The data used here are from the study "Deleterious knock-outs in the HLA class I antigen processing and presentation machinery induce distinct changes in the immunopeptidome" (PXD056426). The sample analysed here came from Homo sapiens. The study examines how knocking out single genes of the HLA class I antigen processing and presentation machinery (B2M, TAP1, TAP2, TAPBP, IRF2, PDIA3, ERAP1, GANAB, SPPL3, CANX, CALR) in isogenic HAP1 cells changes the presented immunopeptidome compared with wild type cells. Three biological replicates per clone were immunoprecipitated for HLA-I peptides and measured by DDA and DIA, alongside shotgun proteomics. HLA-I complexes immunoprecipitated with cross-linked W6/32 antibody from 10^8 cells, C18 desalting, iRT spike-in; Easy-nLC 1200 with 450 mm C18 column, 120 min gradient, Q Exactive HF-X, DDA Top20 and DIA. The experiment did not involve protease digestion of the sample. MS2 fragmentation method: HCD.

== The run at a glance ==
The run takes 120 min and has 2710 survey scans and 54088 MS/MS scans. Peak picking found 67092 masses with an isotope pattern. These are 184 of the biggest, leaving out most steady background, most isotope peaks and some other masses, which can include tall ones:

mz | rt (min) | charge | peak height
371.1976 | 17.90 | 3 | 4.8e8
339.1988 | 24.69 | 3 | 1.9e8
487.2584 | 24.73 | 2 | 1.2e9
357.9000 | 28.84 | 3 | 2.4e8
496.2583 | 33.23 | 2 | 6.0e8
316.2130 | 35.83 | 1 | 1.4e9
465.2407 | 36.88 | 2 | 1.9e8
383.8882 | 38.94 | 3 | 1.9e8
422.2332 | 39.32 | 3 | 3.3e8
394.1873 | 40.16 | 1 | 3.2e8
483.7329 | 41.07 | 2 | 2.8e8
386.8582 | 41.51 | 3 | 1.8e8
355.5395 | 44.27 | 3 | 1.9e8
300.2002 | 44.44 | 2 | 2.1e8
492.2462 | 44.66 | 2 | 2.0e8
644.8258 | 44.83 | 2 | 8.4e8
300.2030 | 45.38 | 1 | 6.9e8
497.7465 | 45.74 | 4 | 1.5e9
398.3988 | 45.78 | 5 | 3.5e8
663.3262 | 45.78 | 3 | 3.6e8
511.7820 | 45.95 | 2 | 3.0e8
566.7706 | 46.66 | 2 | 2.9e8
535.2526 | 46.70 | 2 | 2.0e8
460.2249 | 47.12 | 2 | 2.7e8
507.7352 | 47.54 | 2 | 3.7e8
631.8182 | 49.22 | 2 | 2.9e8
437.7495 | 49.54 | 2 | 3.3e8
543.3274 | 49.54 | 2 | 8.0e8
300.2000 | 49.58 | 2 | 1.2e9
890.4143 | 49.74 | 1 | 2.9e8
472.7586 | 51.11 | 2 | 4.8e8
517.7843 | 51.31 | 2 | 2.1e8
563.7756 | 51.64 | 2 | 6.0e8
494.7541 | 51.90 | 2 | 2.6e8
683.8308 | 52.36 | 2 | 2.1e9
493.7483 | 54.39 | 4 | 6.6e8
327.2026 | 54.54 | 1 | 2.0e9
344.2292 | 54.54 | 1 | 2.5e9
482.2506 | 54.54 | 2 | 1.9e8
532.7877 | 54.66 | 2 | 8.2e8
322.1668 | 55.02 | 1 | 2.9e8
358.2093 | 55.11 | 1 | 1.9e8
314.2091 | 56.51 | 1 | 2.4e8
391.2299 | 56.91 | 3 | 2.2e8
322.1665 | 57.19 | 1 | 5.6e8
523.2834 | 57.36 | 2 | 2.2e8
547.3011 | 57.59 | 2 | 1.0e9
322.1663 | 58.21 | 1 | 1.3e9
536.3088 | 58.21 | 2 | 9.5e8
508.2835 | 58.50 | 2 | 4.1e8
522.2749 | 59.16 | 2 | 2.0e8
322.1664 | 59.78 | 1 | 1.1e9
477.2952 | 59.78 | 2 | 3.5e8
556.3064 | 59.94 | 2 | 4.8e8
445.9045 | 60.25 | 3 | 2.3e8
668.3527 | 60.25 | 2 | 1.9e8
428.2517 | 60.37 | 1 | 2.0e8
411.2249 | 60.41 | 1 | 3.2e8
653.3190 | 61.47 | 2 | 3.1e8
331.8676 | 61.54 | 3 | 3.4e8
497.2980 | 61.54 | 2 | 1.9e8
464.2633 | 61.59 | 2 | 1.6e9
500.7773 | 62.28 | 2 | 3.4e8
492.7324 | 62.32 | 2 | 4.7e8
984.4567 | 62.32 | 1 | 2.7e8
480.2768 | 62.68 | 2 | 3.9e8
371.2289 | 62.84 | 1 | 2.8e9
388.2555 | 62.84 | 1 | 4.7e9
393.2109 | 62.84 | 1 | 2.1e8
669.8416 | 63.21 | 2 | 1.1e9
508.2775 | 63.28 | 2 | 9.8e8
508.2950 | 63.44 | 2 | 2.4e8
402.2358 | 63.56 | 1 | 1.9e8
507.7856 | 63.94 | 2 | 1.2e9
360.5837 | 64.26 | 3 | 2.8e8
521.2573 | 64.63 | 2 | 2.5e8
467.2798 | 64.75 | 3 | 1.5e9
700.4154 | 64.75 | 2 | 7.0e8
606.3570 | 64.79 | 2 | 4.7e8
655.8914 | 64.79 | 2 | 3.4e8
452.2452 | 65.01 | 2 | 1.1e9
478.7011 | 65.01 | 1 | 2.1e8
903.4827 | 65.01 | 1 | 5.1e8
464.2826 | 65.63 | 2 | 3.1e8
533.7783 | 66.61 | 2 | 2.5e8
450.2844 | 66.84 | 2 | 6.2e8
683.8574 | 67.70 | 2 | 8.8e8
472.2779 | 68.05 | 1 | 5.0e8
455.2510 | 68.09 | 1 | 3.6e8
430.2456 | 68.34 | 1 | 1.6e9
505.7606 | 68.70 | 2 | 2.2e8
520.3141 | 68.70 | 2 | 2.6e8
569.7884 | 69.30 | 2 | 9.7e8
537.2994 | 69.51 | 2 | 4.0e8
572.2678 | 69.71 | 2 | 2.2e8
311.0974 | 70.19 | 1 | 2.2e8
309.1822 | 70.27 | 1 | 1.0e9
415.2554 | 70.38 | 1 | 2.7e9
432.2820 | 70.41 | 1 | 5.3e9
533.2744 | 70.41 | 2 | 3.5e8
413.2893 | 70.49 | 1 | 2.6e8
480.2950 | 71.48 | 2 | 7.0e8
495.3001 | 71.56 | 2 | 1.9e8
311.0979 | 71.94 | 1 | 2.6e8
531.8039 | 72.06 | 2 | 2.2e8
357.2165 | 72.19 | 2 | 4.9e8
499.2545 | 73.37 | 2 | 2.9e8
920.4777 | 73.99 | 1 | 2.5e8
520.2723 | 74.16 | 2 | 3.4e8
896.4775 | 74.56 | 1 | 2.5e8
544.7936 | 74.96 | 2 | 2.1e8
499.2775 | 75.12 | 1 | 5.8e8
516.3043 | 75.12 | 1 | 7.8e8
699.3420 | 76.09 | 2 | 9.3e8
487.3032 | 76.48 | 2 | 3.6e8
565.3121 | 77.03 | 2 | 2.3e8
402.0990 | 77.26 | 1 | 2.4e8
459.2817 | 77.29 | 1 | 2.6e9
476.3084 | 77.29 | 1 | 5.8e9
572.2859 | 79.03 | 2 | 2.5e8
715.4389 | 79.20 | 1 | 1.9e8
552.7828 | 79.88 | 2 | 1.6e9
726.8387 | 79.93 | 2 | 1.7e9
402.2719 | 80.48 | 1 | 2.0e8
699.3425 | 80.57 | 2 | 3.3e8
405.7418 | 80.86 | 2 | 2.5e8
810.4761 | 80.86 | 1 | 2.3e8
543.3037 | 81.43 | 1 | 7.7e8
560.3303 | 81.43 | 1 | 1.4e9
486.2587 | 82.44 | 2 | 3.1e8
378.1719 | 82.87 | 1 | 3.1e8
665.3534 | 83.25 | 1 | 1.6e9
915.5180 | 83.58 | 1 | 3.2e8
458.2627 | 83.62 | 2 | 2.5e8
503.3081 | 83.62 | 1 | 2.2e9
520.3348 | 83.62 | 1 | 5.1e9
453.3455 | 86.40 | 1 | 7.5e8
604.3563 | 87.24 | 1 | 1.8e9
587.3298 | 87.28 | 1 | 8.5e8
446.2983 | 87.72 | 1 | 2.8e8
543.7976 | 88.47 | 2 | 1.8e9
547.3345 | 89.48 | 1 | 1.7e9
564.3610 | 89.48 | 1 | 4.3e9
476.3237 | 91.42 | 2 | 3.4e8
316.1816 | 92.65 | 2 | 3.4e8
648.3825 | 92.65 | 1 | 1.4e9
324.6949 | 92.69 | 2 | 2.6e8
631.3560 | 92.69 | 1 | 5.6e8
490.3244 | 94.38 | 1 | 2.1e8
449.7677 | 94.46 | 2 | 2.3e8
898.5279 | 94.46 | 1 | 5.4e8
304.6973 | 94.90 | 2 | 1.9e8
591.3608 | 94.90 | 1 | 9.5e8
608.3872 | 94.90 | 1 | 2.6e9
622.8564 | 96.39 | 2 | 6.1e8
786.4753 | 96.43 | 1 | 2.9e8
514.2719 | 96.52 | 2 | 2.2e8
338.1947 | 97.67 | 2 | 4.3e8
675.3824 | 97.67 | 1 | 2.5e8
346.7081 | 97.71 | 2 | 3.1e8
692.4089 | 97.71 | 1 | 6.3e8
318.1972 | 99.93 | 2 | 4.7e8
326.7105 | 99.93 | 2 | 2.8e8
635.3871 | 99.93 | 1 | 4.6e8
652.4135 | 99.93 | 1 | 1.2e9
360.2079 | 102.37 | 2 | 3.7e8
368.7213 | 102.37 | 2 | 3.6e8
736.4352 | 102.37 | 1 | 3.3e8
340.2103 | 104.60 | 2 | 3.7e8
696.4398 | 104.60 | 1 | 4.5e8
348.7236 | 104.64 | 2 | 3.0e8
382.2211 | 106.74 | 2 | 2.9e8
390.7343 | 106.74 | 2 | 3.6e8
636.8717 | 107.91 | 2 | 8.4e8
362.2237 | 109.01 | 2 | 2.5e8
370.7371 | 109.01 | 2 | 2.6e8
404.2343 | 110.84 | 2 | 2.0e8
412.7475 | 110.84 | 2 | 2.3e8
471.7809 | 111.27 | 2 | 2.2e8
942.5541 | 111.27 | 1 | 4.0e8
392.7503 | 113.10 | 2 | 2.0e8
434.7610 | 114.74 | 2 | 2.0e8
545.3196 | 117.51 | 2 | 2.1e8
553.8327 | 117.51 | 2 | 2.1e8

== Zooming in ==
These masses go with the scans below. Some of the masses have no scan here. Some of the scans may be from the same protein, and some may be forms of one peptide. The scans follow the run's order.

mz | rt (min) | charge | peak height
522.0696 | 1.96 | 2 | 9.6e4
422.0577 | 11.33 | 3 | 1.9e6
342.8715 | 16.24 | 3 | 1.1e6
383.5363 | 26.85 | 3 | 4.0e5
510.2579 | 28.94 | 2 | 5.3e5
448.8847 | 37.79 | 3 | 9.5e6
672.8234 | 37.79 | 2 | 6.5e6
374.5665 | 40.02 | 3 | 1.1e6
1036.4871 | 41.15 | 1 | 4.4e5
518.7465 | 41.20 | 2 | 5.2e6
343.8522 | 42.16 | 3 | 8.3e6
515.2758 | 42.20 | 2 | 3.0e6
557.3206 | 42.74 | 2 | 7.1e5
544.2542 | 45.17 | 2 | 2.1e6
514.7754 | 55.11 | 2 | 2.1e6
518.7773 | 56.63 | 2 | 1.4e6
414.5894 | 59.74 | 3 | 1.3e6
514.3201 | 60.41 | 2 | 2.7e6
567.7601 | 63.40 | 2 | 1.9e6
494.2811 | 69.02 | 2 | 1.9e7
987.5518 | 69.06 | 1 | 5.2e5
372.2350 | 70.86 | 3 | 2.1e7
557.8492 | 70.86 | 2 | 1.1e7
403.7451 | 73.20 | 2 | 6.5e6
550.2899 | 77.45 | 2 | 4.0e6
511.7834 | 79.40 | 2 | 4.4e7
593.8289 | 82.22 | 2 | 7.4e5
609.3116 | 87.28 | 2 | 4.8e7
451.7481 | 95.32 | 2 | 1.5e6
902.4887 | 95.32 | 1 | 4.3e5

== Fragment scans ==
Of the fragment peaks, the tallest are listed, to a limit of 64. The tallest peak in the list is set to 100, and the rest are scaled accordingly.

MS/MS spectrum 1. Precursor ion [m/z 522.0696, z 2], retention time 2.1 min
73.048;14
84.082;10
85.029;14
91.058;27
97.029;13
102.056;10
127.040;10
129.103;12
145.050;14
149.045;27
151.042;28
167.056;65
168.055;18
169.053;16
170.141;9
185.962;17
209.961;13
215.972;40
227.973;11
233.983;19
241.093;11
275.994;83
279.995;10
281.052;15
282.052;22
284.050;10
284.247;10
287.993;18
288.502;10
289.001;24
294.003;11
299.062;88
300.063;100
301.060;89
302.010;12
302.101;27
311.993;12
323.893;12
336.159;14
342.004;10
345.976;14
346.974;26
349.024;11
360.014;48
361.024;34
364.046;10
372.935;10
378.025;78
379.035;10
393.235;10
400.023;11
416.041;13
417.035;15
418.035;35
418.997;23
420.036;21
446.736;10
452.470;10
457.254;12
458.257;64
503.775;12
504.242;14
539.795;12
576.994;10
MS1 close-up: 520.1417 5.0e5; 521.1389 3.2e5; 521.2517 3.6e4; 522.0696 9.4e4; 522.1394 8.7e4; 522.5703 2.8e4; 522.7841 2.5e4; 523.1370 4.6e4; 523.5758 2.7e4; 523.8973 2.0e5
Fragment matches: none made
Top candidate: no peptide assigned

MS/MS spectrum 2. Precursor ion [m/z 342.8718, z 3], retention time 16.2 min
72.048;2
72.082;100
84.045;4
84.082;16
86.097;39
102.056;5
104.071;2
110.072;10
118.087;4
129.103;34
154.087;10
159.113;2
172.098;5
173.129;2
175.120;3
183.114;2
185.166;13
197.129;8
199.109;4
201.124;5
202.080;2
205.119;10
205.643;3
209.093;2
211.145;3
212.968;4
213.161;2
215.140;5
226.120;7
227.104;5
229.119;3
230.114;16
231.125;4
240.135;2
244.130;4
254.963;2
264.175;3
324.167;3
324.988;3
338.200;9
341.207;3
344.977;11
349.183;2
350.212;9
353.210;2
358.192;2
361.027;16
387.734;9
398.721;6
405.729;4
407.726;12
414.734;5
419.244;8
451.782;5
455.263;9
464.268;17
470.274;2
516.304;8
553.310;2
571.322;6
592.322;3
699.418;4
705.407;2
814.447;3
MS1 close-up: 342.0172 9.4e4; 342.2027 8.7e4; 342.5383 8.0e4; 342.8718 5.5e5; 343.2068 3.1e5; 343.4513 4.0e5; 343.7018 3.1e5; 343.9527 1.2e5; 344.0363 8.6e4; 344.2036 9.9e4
Fragment matches: 72.08 (immonium V), 84.08 (immonium K-NH3), 86.10 (immonium L/I), 110.07 (immonium H), 118.09 (y1), 185.17 (a2), 201.12 (internal LD-CO), 205.12 (y2), 213.16 (b2), 229.12 (internal LD), 244.13 (internal DK), 324.17 (y3-H2O), 341.21 (y6-H2O^2), 350.21 (y6^2), 398.72 (y7-H2O^2), 407.73 (y7^2), 455.26 (b8^2), 464.27 (y8^2), 470.27 (y4), 553.31 (y5-H2O), 571.32 (y5), 699.42 (y6), 814.45 (y7)
Top candidate: VLDKTKHSV
Certainty: 99%
Source protein: Protein PRRC1 (PRRC1, Q96M27)

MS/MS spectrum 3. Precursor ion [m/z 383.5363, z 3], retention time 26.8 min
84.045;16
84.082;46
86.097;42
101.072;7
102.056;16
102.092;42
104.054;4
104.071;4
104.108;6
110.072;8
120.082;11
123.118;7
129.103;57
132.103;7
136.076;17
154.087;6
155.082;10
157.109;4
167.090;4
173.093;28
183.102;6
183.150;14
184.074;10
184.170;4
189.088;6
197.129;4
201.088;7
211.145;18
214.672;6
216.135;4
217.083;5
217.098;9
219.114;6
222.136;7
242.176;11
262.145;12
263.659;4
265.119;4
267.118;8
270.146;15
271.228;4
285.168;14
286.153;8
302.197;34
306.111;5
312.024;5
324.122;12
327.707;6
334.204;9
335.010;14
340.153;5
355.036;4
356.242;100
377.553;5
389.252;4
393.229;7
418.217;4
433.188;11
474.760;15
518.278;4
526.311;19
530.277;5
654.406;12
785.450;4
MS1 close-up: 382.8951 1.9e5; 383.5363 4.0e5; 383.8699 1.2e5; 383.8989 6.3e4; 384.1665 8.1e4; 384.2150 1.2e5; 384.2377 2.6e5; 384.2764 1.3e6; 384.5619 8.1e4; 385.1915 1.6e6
Fragment matches: 84.05 (immonium E-H2O), 84.08 (immonium K-NH3), 86.10 (immonium L/I), 102.06 (immonium E), 104.05 (immonium M), 110.07 (immonium H), 132.10 (y1), 136.08 (immonium Y), 173.09 (a2), 201.09 (b2), 263.66 (y4^2), 327.71 (y5^2), 389.25 (y3), 393.23 (y6^2), 474.76 (y7^2), 526.31 (y4), 530.28 (y8-H2O^2), 654.41 (y5), 785.45 (y6)
Top candidate: AEYMKHTRL
Certainty: 99%
Source protein: Protein flightless-1 homolog (FLII, Q13045)

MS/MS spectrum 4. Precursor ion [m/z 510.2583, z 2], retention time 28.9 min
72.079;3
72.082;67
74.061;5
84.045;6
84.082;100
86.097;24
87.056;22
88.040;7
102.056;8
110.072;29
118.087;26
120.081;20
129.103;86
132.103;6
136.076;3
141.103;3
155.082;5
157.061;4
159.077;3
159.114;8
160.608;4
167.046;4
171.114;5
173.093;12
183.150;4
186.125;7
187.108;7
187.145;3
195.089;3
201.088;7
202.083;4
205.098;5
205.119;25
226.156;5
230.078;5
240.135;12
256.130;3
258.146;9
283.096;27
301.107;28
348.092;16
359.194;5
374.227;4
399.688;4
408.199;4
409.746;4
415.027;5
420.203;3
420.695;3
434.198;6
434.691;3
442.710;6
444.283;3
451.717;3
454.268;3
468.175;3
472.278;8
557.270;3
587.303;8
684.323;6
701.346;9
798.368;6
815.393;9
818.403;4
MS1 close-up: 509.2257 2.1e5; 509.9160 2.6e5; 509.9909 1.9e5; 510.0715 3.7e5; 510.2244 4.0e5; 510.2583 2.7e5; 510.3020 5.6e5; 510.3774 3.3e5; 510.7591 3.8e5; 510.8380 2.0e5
Fragment matches: 72.08 (immonium V), 74.06 (immonium T), 84.05 (immonium E-H2O), 84.08 (immonium K-NH3), 86.10 (immonium L/I), 87.06 (immonium N), 88.04 (immonium D), 102.06 (immonium E), 118.09 (y1), 187.11 (y2-H2O), 205.12 (y2), 240.14 (b2-H2O), 258.15 (b2), 359.19 (b3), 399.69 (b7-NH3^2), 408.20 (b7^2), 442.71 (b8-H2O^2), 444.28 (a4), 451.72 (b8^2), 454.27 (b4-H2O), 472.28 (b4), 587.30 (b5), 684.32 (b6-NH3), 701.35 (b6), 798.37 (b7-NH3), 815.39 (b7)
Top candidate: KETIDNNSV
Certainty: 99%
Source protein: Eukaryotic translation initiation factor 3 subunit E (EIF3E, P60228)

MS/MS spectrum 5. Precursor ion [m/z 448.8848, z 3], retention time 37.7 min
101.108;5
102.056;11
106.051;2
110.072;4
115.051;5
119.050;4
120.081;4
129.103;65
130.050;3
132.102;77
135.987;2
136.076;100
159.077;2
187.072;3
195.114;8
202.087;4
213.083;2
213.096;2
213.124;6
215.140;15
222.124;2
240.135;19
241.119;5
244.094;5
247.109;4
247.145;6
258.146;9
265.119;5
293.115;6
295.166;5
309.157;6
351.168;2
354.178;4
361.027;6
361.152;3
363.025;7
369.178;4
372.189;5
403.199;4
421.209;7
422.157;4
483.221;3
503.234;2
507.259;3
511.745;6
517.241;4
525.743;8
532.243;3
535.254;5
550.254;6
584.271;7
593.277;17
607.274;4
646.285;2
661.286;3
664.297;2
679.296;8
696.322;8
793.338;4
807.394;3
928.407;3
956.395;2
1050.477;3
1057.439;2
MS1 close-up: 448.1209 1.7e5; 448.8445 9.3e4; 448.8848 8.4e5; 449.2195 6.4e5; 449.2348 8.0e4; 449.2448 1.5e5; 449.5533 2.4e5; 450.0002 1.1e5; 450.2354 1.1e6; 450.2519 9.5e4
Fragment matches: 101.11 (a1), 102.06 (immonium E), 115.05 (internal GG), 132.10 (y1), 136.08 (immonium Y), 159.08 (internal GE-CO), 187.07 (internal GE), 240.14 (b2-H2O), 241.12 (b2-NH3), 244.09 (internal GGE), 258.15 (b2), 265.12 (internal EY-CO), 293.12 (internal EY), 295.17 (y2), 372.19 (internal EKGG), 403.20 (b3-H2O), 421.21 (b3), 422.16 (internal EYE), 525.74 (b9^2), 532.24 (b4-H2O), 550.25 (b4), 607.27 (b10^2), 661.29 (b5-H2O), 679.30 (b5), 807.39 (b6), 1050.48 (b9)
Top candidate: KEYEEKGGEYL
Certainty: 99%
Source protein: Actin-related protein 5 (ACTR5, Q9H9F9)

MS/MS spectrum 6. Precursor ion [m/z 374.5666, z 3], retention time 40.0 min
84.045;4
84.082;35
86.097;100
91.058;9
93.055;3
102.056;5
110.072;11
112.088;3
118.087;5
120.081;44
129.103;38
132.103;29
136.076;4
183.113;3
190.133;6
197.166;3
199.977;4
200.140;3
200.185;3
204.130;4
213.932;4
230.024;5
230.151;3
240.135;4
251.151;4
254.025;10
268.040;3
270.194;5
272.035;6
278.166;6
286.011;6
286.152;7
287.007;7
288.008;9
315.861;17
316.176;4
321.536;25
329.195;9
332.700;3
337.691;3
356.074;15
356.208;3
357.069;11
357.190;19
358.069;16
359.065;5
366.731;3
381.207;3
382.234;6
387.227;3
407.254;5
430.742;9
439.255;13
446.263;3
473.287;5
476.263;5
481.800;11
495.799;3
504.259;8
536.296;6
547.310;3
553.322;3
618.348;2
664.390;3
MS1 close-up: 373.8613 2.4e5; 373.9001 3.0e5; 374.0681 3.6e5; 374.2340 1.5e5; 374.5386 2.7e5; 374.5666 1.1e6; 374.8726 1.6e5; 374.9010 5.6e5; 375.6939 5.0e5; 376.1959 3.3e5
Fragment matches: 84.05 (immonium E-H2O), 84.08 (immonium K-NH3), 86.10 (immonium L/I), 102.06 (immonium E), 110.07 (immonium H), 112.09 (immonium R-NH3), 132.10 (y1), 204.13 (b3^2), 270.19 (b2), 332.70 (b5^2), 382.23 (b6^2), 407.25 (b3), 430.74 (b7-NH3^2), 439.26 (b7^2), 495.80 (b8^2), 536.30 (b4), 664.39 (b5)
Top candidate: RLHEKVNII
Certainty: 99%
Source protein: Septin-7 (SEPTIN7, Q16181)

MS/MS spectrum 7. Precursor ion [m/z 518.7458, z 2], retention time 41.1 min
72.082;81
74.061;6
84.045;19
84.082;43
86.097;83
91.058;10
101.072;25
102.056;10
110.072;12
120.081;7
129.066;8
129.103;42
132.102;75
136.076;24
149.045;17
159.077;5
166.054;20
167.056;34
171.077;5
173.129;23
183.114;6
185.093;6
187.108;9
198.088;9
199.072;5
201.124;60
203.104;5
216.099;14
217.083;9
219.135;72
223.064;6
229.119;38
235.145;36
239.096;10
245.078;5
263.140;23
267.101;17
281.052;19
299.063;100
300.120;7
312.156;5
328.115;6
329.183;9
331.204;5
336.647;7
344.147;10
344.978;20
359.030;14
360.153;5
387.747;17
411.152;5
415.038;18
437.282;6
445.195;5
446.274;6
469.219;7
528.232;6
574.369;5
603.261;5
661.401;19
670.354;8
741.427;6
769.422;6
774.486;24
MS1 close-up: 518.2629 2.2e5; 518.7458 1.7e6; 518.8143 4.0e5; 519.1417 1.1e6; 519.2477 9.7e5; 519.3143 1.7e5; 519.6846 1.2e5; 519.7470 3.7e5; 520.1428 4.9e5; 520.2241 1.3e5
Fragment matches: 72.08 (immonium V), 74.06 (immonium T), 84.05 (immonium E-H2O), 86.10 (immonium L/I), 101.07 (immonium Q), 102.06 (immonium E), 132.10 (y1), 201.12 (a2), 219.14 (y2), 229.12 (b2), 329.18 (y3-H2O), 344.15 (b3), 360.15 (internal GSQS), 445.20 (b4), 528.23 (b5-H2O), 603.26 (b6)
Top candidate: VEDTTGSQSL
Certainty: 99%
Source protein: DNA mismatch repair protein Msh2 (MSH2, P43246)

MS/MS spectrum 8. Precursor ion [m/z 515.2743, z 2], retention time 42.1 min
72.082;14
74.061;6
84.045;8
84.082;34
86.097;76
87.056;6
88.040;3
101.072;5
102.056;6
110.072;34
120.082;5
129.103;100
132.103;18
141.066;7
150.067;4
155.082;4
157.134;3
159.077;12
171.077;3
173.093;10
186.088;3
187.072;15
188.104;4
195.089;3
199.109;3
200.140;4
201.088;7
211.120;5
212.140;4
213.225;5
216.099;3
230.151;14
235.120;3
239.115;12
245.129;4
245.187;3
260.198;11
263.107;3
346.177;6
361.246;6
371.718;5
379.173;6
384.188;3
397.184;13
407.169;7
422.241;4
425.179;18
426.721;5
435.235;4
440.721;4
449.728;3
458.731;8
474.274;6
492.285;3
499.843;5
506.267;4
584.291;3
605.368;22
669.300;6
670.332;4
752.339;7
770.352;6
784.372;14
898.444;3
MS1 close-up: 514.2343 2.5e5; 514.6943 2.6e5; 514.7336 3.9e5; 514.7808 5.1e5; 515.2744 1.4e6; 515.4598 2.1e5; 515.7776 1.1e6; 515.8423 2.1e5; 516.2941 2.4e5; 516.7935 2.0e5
Fragment matches: 74.06 (immonium T), 84.05 (immonium E-H2O), 84.08 (immonium K-NH3), 86.10 (immonium L/I), 102.06 (immonium E), 110.07 (immonium H), 120.08 (immonium F), 132.10 (y1), 159.08 (a2), 187.07 (b2), 211.12 (internal TH-CO), 212.14 (internal TK-H2O), 230.15 (internal TK), 235.12 (internal HP), 239.12 (internal TH), 245.13 (internal PF), 260.20 (y2), 346.18 (internal PFT), 361.25 (y3), 371.72 (y6^2), 397.18 (a4), 407.17 (b4-H2O), 422.24 (y7^2), 425.18 (b4), 440.72 (b8-H2O^2), 449.73 (b8^2), 474.27 (internal PFTK), 506.27 (prec-H2O^2), 605.37 (y5), 669.30 (b6), 752.34 (b7-H2O), 770.35 (b7), 898.44 (b8)
Top candidate: GETHPFTKL
Certainty: 99%
Source protein: Leukotriene A-4 hydrolase (LTA4H, P09960)

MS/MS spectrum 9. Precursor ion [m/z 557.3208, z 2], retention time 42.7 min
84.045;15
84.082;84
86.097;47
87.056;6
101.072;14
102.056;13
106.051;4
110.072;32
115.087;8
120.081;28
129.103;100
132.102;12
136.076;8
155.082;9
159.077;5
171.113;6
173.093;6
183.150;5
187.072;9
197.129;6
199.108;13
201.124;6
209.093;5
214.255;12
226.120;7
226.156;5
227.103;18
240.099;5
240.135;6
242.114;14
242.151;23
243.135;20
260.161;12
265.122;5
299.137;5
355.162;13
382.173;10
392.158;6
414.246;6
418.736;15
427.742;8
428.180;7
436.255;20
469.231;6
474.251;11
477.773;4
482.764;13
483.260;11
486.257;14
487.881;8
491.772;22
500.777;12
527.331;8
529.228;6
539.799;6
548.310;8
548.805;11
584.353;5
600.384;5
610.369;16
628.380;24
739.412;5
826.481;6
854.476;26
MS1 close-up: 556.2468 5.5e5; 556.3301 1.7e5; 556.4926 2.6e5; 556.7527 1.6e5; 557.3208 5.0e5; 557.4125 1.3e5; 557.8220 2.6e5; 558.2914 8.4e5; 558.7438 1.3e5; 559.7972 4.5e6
Fragment matches: 84.05 (immonium E-H2O), 84.08 (immonium K-NH3), 86.10 (immonium L/I), 101.07 (immonium Q), 102.06 (immonium E), 132.10 (y1), 242.15 (y2-H2O), 243.14 (y2-NH3), 260.16 (y2), 355.16 (internal PEQ), 414.25 (b3), 418.74 (b7-H2O^2), 427.74 (b7^2), 469.23 (y4-NH3), 482.76 (b8-H2O^2), 483.26 (b8-NH3^2), 486.26 (y4), 491.77 (b8^2), 527.33 (b4), 548.31 (prec-H2O^2), 548.81 (prec-NH3^2), 600.38 (a5), 610.37 (b5-H2O), 628.38 (b5), 826.48 (a7), 854.48 (b7)
Top candidate: REKLTPEQL
Certainty: 99%
Source protein: Cytochrome c oxidase assembly factor 3 homolog, mitochondrial (COA3, Q9Y2R0)

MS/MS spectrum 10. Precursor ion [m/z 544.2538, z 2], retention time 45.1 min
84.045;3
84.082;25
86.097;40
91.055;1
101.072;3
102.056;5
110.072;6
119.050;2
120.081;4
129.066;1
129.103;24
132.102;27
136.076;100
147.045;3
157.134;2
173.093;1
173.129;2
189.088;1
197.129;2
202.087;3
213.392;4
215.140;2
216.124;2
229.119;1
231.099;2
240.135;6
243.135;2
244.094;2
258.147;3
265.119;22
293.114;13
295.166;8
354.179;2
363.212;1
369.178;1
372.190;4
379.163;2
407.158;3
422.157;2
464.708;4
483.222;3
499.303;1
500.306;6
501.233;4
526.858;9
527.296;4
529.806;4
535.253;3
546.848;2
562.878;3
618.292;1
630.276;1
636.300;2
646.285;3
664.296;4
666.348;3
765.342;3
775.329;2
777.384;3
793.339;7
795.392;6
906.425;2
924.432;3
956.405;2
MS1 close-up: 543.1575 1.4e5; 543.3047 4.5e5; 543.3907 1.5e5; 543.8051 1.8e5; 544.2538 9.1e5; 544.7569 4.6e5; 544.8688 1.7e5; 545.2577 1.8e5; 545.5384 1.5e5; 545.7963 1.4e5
Relative to scan 5, this peptide measures about 257.14 Da lighter. The peaks in common include scan 5's y1 and y2. Moved by the same mass: scan 5's b4 to 293.11 (b2 here), b5 to 422.16 (b3 here), b9 to 793.34 (b7 here).
Fragment matches: 84.05 (immonium E-H2O), 84.08 (immonium K-NH3), 86.10 (immonium L/I), 102.06 (immonium E), 132.10 (y1), 136.08 (immonium Y), 240.14 (internal EK-H2O), 244.09 (internal GGE), 258.15 (internal EK), 265.12 (a2), 293.11 (b2), 295.17 (y2), 372.19 (internal EKGG), 407.16 (internal GGEY), 422.16 (b3), 535.25 (prec-H2O^2), 636.30 (a6), 646.29 (b6-H2O), 664.30 (b6), 666.35 (y6), 765.34 (a7), 775.33 (b7-H2O), 777.38 (y7-H2O), 793.34 (b7), 795.39 (y7), 906.43 (y8-H2O), 924.43 (y8), 956.41 (b8)
Top candidate: YEEKGGEYL
Certainty: 99%
Source protein: Actin-related protein 5 (ACTR5, Q9H9F9)

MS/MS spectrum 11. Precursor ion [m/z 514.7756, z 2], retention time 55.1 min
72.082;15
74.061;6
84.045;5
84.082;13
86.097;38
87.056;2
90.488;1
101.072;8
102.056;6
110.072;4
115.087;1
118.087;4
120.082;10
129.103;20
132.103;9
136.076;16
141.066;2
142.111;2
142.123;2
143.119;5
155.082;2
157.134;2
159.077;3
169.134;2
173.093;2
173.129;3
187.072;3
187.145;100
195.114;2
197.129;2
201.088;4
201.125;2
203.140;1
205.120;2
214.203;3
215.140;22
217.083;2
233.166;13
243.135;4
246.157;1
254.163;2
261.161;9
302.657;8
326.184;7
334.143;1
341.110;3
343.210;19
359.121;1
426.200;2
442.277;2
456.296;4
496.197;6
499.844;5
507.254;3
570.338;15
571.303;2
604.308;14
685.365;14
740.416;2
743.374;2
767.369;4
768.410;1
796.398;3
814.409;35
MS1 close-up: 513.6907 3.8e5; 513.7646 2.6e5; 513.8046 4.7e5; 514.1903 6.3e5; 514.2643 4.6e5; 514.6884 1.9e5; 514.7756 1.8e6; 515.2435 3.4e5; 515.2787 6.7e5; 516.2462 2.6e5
Fragment matches: 74.06 (a1), 84.05 (immonium E-H2O), 86.10 (immonium L/I), 87.06 (immonium N), 102.06 (immonium E), 187.15 (a2), 197.13 (b2-H2O), 215.14 (b2), 243.14 (internal LE), 246.16 (y2), 254.16 (internal PR), 326.18 (y3-NH3), 341.11 (internal EDN-H2O), 343.21 (y3), 359.12 (internal EDN), 456.30 (y4), 570.34 (y5), 685.37 (y6), 796.40 (y7-H2O), 814.41 (y7)
Top candidate: TLEDNIPRA
Certainty: 99%
Source protein: Host cell factor 1 (HCFC1, P51610)

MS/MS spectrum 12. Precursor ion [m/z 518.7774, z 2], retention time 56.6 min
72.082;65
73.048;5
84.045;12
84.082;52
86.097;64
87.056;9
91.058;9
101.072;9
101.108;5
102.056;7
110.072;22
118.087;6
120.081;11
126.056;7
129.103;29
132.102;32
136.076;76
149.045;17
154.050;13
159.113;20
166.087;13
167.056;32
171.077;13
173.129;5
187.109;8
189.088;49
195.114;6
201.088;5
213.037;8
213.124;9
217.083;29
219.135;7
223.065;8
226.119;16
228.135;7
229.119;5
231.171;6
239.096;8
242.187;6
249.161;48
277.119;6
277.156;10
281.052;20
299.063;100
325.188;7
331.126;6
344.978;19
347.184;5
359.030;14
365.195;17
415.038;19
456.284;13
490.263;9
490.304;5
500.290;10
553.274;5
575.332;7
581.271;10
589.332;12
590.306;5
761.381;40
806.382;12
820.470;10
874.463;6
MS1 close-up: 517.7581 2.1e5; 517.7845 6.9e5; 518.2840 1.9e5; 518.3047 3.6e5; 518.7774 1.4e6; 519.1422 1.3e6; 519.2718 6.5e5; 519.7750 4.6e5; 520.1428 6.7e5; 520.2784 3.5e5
Fragment matches: 72.08 (immonium V), 84.05 (immonium E-H2O), 86.10 (immonium L/I), 87.06 (immonium N), 101.07 (immonium Q), 102.06 (immonium E), 110.07 (immonium H), 132.10 (y1), 189.09 (a2), 217.08 (b2), 231.17 (y2), 325.19 (internal PQV), 331.13 (b3), 365.20 (internal NIH), 456.28 (y4), 553.27 (a5), 581.27 (b5), 806.38 (b7), 820.47 (y7)
Top candidate: SENIHPQVL
Certainty: 99%
Source protein: Zinc finger protein 263 (ZNF263, O14978)

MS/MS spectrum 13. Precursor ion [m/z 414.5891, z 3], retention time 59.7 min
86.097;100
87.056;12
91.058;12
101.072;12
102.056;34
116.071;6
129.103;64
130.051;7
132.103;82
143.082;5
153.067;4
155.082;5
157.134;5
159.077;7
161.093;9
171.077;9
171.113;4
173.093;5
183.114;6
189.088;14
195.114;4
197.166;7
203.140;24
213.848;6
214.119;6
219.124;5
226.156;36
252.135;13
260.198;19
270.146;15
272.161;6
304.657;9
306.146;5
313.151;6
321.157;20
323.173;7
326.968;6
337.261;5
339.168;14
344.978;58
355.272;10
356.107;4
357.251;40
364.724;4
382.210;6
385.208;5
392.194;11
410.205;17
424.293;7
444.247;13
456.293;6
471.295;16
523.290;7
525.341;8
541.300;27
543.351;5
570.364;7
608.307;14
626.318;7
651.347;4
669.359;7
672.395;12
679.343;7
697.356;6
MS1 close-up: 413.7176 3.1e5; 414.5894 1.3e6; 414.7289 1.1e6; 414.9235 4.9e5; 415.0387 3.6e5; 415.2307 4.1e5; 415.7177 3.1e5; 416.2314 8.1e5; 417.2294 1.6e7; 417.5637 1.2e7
Fragment matches: 86.10 (immonium L/I), 87.06 (immonium N), 102.06 (immonium E), 132.10 (y1), 260.20 (y2), 337.26 (b3-H2O), 355.27 (b3), 357.25 (y3), 424.29 (b4-H2O), 444.25 (y8^2), 471.30 (y4), 525.34 (b5-H2O), 543.35 (b5), 570.36 (y5), 672.40 (b6)
Top candidate: KLISTEVNPKL
Certainty: 99%
Source protein: Protein cramped-like (CRAMP1, Q96RY5)

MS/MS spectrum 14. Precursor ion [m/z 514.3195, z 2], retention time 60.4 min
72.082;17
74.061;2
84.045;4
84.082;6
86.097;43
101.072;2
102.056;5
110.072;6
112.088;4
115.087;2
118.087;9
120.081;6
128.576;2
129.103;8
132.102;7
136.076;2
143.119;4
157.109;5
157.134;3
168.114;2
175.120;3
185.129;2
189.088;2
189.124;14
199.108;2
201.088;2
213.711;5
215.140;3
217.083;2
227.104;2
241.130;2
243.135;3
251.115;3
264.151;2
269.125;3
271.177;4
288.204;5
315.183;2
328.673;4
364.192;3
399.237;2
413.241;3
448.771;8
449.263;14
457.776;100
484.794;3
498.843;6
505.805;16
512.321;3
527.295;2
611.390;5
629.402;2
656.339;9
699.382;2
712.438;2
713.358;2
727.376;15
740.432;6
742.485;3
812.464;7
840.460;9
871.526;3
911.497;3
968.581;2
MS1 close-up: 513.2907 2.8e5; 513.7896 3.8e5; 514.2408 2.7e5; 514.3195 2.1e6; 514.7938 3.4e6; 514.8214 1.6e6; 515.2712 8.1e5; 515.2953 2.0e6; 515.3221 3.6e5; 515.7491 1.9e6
Fragment matches: 72.08 (immonium V), 84.05 (immonium E-H2O), 86.10 (immonium L/I), 102.06 (immonium E), 112.09 (immonium R-NH3), 132.10 (y1), 269.13 (b2-NH3), 271.18 (y2-NH3), 288.20 (y2), 399.24 (b3), 448.77 (b7^2), 505.81 (prec-NH3^2), 512.32 (b4), 611.39 (b5), 629.40 (y5), 712.44 (a6), 740.43 (b6), 742.49 (y6), 871.53 (y7)
Top candidate: RELLVERL
Certainty: 70%
Next best: LERIVERL, probability 30%
Source protein: Protein EOLA1 (EOLA1, Q8TE69) (or a close relative), if the peptide is right
Apparently also in the isolation window: REIQEAIAV [z=2] - 118.09 (y1), 189.12 (y2), 527.30 (b4), 656.34 (b5), 727.38 (b6), 840.46 (b7), 911.50 (b8)

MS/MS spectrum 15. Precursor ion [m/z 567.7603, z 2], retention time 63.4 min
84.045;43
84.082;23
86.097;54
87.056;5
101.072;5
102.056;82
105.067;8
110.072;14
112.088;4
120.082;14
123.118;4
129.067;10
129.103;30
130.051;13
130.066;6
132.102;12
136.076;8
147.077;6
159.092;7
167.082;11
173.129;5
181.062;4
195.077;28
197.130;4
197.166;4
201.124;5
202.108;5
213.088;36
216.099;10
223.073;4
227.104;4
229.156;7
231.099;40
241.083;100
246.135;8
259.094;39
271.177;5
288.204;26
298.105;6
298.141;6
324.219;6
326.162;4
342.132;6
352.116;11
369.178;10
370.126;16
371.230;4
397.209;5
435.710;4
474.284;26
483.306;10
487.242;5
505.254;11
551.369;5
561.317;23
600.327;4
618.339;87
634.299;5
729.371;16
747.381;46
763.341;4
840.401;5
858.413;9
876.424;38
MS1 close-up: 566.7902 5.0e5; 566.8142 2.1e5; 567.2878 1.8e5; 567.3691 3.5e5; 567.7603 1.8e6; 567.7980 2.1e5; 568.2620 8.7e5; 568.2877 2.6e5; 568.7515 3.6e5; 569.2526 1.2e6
Fragment matches: 84.05 (immonium E-H2O), 86.10 (immonium L/I), 102.06 (a1), 112.09 (immonium R-NH3), 132.10 (y1), 159.09 (immonium W), 231.10 (a2), 241.08 (b2-H2O), 259.09 (b2), 271.18 (y2-NH3), 288.20 (y2), 370.13 (b3-H2O), 474.28 (y3), 487.24 (internal GSWR), 561.32 (y4), 600.33 (y5-H2O), 618.34 (y5), 729.37 (y6-H2O), 747.38 (y6), 858.41 (y7-H2O), 876.42 (y7)
Top candidate: EEEEGSWRL
Certainty: 99%
Source protein: GRB10-interacting GYF protein 1 (GIGYF1, O75420)

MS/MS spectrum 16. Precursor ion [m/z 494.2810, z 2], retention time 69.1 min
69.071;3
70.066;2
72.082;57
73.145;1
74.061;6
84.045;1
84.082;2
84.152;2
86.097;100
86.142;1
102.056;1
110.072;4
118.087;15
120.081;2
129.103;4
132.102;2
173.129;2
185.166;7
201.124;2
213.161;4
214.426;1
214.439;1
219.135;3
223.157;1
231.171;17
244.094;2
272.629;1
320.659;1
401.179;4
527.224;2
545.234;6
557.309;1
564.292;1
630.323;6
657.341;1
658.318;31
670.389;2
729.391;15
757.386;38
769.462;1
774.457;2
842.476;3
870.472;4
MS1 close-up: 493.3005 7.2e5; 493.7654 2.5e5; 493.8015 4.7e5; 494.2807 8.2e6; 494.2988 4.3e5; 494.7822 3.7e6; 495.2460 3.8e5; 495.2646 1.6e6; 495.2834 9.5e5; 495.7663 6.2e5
Fragment matches: 72.08 (immonium V), 84.05 (immonium E-H2O), 86.10 (immonium L/I), 102.06 (immonium E), 118.09 (y1), 173.13 (internal SI-CO), 201.12 (internal SI), 213.16 (y2-H2O), 231.17 (y2), 320.66 (b6-H2O^2), 401.18 (b3), 527.22 (b5-H2O), 545.23 (b5), 630.32 (a6), 658.32 (b6), 729.39 (a7), 757.39 (b7), 842.48 (a8), 870.47 (b8)
Top candidate: REDGSIVIV
Certainty: 99%
Source protein: WD repeat-containing protein 7 (WDR7, Q9Y4E6)

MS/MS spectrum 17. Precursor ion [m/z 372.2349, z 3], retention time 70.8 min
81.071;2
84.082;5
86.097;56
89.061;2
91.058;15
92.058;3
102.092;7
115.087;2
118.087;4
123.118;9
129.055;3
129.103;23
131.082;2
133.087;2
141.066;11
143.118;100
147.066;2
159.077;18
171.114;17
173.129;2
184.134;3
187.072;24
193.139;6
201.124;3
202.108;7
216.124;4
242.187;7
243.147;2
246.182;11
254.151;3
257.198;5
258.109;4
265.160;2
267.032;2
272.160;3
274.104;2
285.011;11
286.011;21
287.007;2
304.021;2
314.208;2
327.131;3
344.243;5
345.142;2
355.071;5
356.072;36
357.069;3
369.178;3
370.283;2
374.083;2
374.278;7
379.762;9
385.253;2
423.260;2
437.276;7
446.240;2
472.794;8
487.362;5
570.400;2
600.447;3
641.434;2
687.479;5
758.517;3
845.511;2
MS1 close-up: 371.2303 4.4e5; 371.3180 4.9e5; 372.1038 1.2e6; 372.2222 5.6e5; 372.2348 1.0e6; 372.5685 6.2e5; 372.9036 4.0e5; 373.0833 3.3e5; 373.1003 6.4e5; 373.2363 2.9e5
Fragment matches: 84.08 (immonium K-NH3), 86.10 (immonium L/I), 118.09 (y1), 131.08 (internal AS-CO), 141.07 (internal AS-H2O), 143.12 (a2), 159.08 (internal AS), 171.11 (b2), 173.13 (internal SL-CO), 187.07 (internal AD), 201.12 (internal SL), 242.19 (internal LK), 246.18 (y2), 254.15 (internal ASL-H2O), 257.20 (internal KK), 258.11 (internal ADA), 272.16 (internal ASL), 274.10 (internal DAS), 314.21 (internal SLL), 344.24 (y6^2), 345.14 (internal ADAS), 370.28 (internal LKK), 374.28 (y3), 379.76 (y7^2), 437.28 (y8^2), 472.79 (y9^2), 487.36 (y4), 600.45 (y5), 687.48 (y6), 758.52 (y7)
Top candidate: GLADASLLKKV
Certainty: 99%
Source protein: Ataxin-10 (ATXN10, Q9UBB4)

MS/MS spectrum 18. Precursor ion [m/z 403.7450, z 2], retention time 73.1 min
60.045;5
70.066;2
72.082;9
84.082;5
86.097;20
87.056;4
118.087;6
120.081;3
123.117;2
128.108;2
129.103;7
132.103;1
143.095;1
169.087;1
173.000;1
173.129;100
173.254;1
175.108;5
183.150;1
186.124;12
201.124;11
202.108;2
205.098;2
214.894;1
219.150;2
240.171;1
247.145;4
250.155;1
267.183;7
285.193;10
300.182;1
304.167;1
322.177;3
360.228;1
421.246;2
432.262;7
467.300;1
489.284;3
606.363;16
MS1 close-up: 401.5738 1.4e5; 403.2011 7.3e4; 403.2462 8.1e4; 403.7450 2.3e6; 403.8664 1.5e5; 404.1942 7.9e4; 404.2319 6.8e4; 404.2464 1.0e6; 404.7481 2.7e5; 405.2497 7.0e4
Fragment matches: 60.05 (a1), 72.08 (immonium V), 84.08 (immonium K-NH3), 86.10 (immonium L/I), 118.09 (y1), 120.08 (immonium F), 173.13 (a2), 175.11 (y2), 186.12 (internal GK), 201.12 (b2), 205.10 (internal FG), 219.15 (internal VF-CO), 247.15 (internal VF), 285.19 (internal GKV), 304.17 (y3-H2O), 322.18 (y3), 360.23 (y7^2), 421.25 (y4), 432.26 (internal GKVF), 467.30 (b5-H2O), 606.36 (y6)
Top candidate: SLGKVFGV
Certainty: 99%
Source protein: RecQ-like DNA helicase BLM (BLM, P54132)

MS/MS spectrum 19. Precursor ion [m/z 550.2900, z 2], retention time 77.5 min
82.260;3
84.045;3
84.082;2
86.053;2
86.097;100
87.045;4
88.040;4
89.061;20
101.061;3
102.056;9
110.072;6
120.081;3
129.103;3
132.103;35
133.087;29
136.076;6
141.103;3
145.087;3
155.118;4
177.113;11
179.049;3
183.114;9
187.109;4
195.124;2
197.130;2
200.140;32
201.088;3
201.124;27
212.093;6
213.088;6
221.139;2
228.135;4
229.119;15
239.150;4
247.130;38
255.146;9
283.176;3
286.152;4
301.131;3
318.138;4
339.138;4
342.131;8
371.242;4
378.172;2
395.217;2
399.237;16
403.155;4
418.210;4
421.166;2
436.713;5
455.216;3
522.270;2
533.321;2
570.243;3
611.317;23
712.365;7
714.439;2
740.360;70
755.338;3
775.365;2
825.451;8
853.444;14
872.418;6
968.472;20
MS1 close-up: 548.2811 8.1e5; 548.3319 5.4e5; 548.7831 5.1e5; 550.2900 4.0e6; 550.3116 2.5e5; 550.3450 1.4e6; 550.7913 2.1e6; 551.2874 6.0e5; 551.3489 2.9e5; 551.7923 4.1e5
Fragment matches: 84.05 (immonium E-H2O), 86.10 (immonium L/I), 88.04 (immonium D), 102.06 (immonium E), 132.10 (y1), 201.12 (a2), 229.12 (b2), 247.13 (y2), 286.15 (internal ER), 399.24 (internal REL), 455.22 (b4), 611.32 (b5), 712.37 (a6), 740.36 (b6), 825.45 (a7), 853.44 (b7), 968.47 (b8)
Top candidate: VEPERELDL
Certainty: 90%
Source protein: Secretogranin-2 (SCG2, P13521)

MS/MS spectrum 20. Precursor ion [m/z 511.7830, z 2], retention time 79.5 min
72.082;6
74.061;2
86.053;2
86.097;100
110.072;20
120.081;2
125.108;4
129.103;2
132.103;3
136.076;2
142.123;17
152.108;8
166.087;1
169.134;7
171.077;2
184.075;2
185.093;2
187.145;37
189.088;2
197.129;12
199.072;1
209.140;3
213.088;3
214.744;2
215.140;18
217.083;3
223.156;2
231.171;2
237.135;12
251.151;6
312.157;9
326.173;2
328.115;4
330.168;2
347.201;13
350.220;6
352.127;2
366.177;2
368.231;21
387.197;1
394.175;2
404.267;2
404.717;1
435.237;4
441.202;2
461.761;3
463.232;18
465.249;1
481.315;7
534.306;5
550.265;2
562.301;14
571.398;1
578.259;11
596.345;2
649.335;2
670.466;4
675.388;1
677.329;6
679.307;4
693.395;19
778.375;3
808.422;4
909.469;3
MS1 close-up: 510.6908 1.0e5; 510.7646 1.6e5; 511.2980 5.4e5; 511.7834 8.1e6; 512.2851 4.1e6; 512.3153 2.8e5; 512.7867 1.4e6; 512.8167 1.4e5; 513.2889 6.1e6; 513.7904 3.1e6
Fragment matches: 72.08 (immonium V), 74.06 (immonium T), 86.10 (immonium L/I), 110.07 (immonium H), 132.10 (y1), 185.09 (internal DP-CO), 187.15 (a2), 189.09 (internal TD-CO), 197.13 (b2-H2O), 199.07 (internal TD-H2O), 209.14 (internal HV-CO), 213.09 (internal DP), 215.14 (b2), 217.08 (internal TD), 223.16 (internal IH-CO), 231.17 (y2), 237.14 (internal HV), 251.15 (internal IH), 312.16 (b3-H2O), 326.17 (internal PDI), 328.12 (internal DPD), 330.17 (b3), 347.20 (y6^2), 350.22 (y3-H2O), 366.18 (internal DIH), 368.23 (y3), 404.72 (y7^2), 441.20 (internal DPDI), 463.23 (internal PDIH), 465.25 (internal DIHV), 481.32 (y4), 562.30 (internal PDIHV), 596.35 (y5), 675.39 (y6-H2O), 693.40 (y6), 808.42 (y7), 909.47 (y8)
Top candidate: LTDPDIHVL
Certainty: 99%
Source protein: WD repeat-containing protein 7 (WDR7, Q9Y4E6)

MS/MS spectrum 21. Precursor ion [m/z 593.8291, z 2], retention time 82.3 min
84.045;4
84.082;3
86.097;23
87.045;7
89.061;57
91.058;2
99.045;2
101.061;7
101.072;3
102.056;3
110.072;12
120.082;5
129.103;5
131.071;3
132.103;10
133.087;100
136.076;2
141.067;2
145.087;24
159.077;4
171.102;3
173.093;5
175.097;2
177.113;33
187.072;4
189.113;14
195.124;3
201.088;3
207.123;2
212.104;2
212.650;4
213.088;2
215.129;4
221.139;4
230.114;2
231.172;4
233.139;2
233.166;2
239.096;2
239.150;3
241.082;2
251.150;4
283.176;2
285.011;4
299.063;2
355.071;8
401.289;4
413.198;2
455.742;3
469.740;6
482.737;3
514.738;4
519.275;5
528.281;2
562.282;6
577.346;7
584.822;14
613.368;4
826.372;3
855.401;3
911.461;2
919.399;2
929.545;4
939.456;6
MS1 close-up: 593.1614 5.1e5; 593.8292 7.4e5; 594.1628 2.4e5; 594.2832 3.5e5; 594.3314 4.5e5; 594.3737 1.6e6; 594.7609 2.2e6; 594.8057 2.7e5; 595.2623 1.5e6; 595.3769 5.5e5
Fragment matches: 84.05 (immonium E-H2O), 86.10 (immonium L/I), 101.07 (a1), 102.06 (immonium E), 132.10 (y1), 230.11 (a2), 231.17 (y2), 241.08 (b2-NH3), 413.20 (b7-H2O^2), 469.74 (b8-H2O^2), 519.28 (b9-H2O^2), 528.28 (b9^2), 584.82 (prec-H2O^2), 826.37 (b7-NH3), 929.55 (y8), 939.46 (b8-NH3)
Top candidate: QEDNLRSLVL
Certainty: 90%
Source protein: Leukotriene A-4 hydrolase (LTA4H, P09960)

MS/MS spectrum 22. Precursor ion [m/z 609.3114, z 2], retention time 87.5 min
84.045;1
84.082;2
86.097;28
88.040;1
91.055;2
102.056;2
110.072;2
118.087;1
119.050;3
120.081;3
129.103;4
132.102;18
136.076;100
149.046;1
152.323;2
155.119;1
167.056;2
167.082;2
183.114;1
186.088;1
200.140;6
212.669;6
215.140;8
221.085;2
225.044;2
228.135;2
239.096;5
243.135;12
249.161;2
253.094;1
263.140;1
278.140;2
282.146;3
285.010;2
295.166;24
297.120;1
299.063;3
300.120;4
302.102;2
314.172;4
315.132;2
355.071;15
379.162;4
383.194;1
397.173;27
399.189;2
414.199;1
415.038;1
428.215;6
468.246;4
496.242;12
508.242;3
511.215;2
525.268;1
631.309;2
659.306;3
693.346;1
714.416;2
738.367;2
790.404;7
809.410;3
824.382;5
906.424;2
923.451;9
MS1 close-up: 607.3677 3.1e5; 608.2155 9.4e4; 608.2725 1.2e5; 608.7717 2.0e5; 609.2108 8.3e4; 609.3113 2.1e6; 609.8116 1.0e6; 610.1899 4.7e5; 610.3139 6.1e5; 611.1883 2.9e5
Fragment matches: 84.05 (immonium E-H2O), 86.10 (immonium L/I), 88.04 (immonium D), 102.06 (immonium E), 132.10 (y1), 136.08 (immonium Y), 186.09 (internal AN), 215.14 (a2), 243.14 (b2), 263.14 (internal VY), 282.15 (internal PPS), 295.17 (y2), 297.12 (internal EAN-H2O), 300.12 (internal PSD), 314.17 (b3), 315.13 (internal EAN), 397.17 (internal PPSD), 399.19 (internal PSDV), 428.22 (b4), 496.24 (internal PPSDV), 508.24 (b5-NH3), 525.27 (b5), 659.31 (internal PPSDVY), 693.35 (y6), 790.40 (y7), 824.38 (b8), 906.42 (b9-NH3), 923.45 (b9)
Top candidate: LEANPPSDVYL
Certainty: 99%
Source protein: Lysine-specific histone demethylase 1A (KDM1A, O60341)

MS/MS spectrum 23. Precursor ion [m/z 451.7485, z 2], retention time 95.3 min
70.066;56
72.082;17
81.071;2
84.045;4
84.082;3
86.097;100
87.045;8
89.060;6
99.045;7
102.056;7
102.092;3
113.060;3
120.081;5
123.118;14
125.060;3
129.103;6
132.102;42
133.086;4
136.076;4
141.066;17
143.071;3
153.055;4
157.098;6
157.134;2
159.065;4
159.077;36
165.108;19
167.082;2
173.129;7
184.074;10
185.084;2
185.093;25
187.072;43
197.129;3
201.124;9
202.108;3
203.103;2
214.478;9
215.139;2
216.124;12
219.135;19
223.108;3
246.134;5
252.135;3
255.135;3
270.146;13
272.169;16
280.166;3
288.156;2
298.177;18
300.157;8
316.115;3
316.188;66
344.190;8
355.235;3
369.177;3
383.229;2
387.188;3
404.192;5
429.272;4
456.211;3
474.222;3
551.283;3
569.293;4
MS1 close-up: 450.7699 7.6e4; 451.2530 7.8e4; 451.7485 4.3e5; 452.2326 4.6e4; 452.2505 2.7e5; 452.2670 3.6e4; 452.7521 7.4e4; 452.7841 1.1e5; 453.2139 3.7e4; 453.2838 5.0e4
Fragment matches: 70.07 (immonium P), 84.05 (immonium E-H2O), 86.10 (immonium L/I), 102.06 (immonium E), 132.10 (y1), 157.10 (internal PS-CO), 159.08 (a2), 167.08 (internal PS-H2O), 185.09 (internal PS), 187.07 (b2), 201.12 (y2-H2O), 219.14 (y2), 270.15 (internal LSS-H2O), 288.16 (internal LSS), 298.18 (y3-H2O), 300.16 (b3), 316.19 (y3), 369.18 (b4-H2O), 387.19 (b4), 429.27 (y4), 456.21 (b5-H2O), 474.22 (b5), 569.29 (b6-H2O)
Top candidate: GELSSLPSL
Certainty: 99%
Source protein: Protein flightless-1 homolog (FLII, Q13045)

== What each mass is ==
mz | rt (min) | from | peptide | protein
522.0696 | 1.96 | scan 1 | unassigned | -
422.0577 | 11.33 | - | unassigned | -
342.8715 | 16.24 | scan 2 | VLDKTKHSV | PRRC1
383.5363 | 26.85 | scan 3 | AEYMKHTRL | FLII
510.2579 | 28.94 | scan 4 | KETIDNNSV | EIF3E
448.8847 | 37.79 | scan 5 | KEYEEKGGEYL | ACTR5
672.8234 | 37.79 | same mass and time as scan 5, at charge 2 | KEYEEKGGEYL | ACTR5
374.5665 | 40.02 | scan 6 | RLHEKVNII | SEPTIN7
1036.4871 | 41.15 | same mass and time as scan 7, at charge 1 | VEDTTGSQSL | MSH2
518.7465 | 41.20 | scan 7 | VEDTTGSQSL | MSH2
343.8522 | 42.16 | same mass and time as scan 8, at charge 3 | GETHPFTKL | LTA4H
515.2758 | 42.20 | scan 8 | GETHPFTKL | LTA4H
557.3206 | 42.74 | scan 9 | REKLTPEQL | COA3
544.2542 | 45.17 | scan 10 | YEEKGGEYL | ACTR5
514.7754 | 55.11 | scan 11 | TLEDNIPRA | HCFC1
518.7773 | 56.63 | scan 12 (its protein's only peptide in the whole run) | SENIHPQVL | ZNF263 (rests on one peptide)
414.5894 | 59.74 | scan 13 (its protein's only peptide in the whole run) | KLISTEVNPKL | CRAMP1 (rests on one peptide)
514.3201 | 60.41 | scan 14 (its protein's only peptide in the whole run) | RELLVERL (uncertain) | EOLA1 (or a close relative), if the peptide is right (rests on one peptide)
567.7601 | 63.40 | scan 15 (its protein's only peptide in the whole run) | EEEEGSWRL | GIGYF1 (rests on one peptide)
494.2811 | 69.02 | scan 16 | REDGSIVIV | WDR7
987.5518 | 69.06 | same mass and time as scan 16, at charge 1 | REDGSIVIV | WDR7
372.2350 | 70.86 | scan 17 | GLADASLLKKV | ATXN10
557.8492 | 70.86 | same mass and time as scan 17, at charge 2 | GLADASLLKKV | ATXN10
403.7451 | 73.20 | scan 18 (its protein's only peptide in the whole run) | SLGKVFGV | BLM (rests on one peptide)
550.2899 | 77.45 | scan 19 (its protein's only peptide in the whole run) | VEPERELDL | SCG2 (rests on one peptide)
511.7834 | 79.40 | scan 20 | LTDPDIHVL | WDR7
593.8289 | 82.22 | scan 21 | QEDNLRSLVL | LTA4H
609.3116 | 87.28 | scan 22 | LEANPPSDVYL | KDM1A
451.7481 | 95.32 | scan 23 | GELSSLPSL | FLII
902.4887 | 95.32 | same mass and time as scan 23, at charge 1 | GELSSLPSL | FLII

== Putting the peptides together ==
- Scans 3 and 23: 2 peptides of Protein flightless-1 homolog (FLII, Q13045). These scans cover residues 73-81 and 1158-1166 of its 1269 residues.
- Scans 5 and 10: 2 peptides of Actin-related protein 5 (ACTR5, Q9H9F9). These scans cover residues 555-565 of its 607 residues.
- Scans 8 and 21: 2 peptides of Leukotriene A-4 hydrolase (LTA4H, P09960). These scans cover residues 46-55 and 358-366 of its 611 residues.
- Scans 16 and 20: 2 peptides of WD repeat-containing protein 7 (WDR7, Q9Y4E6). These scans cover residues 425-433 and 683-691 of its 1490 residues.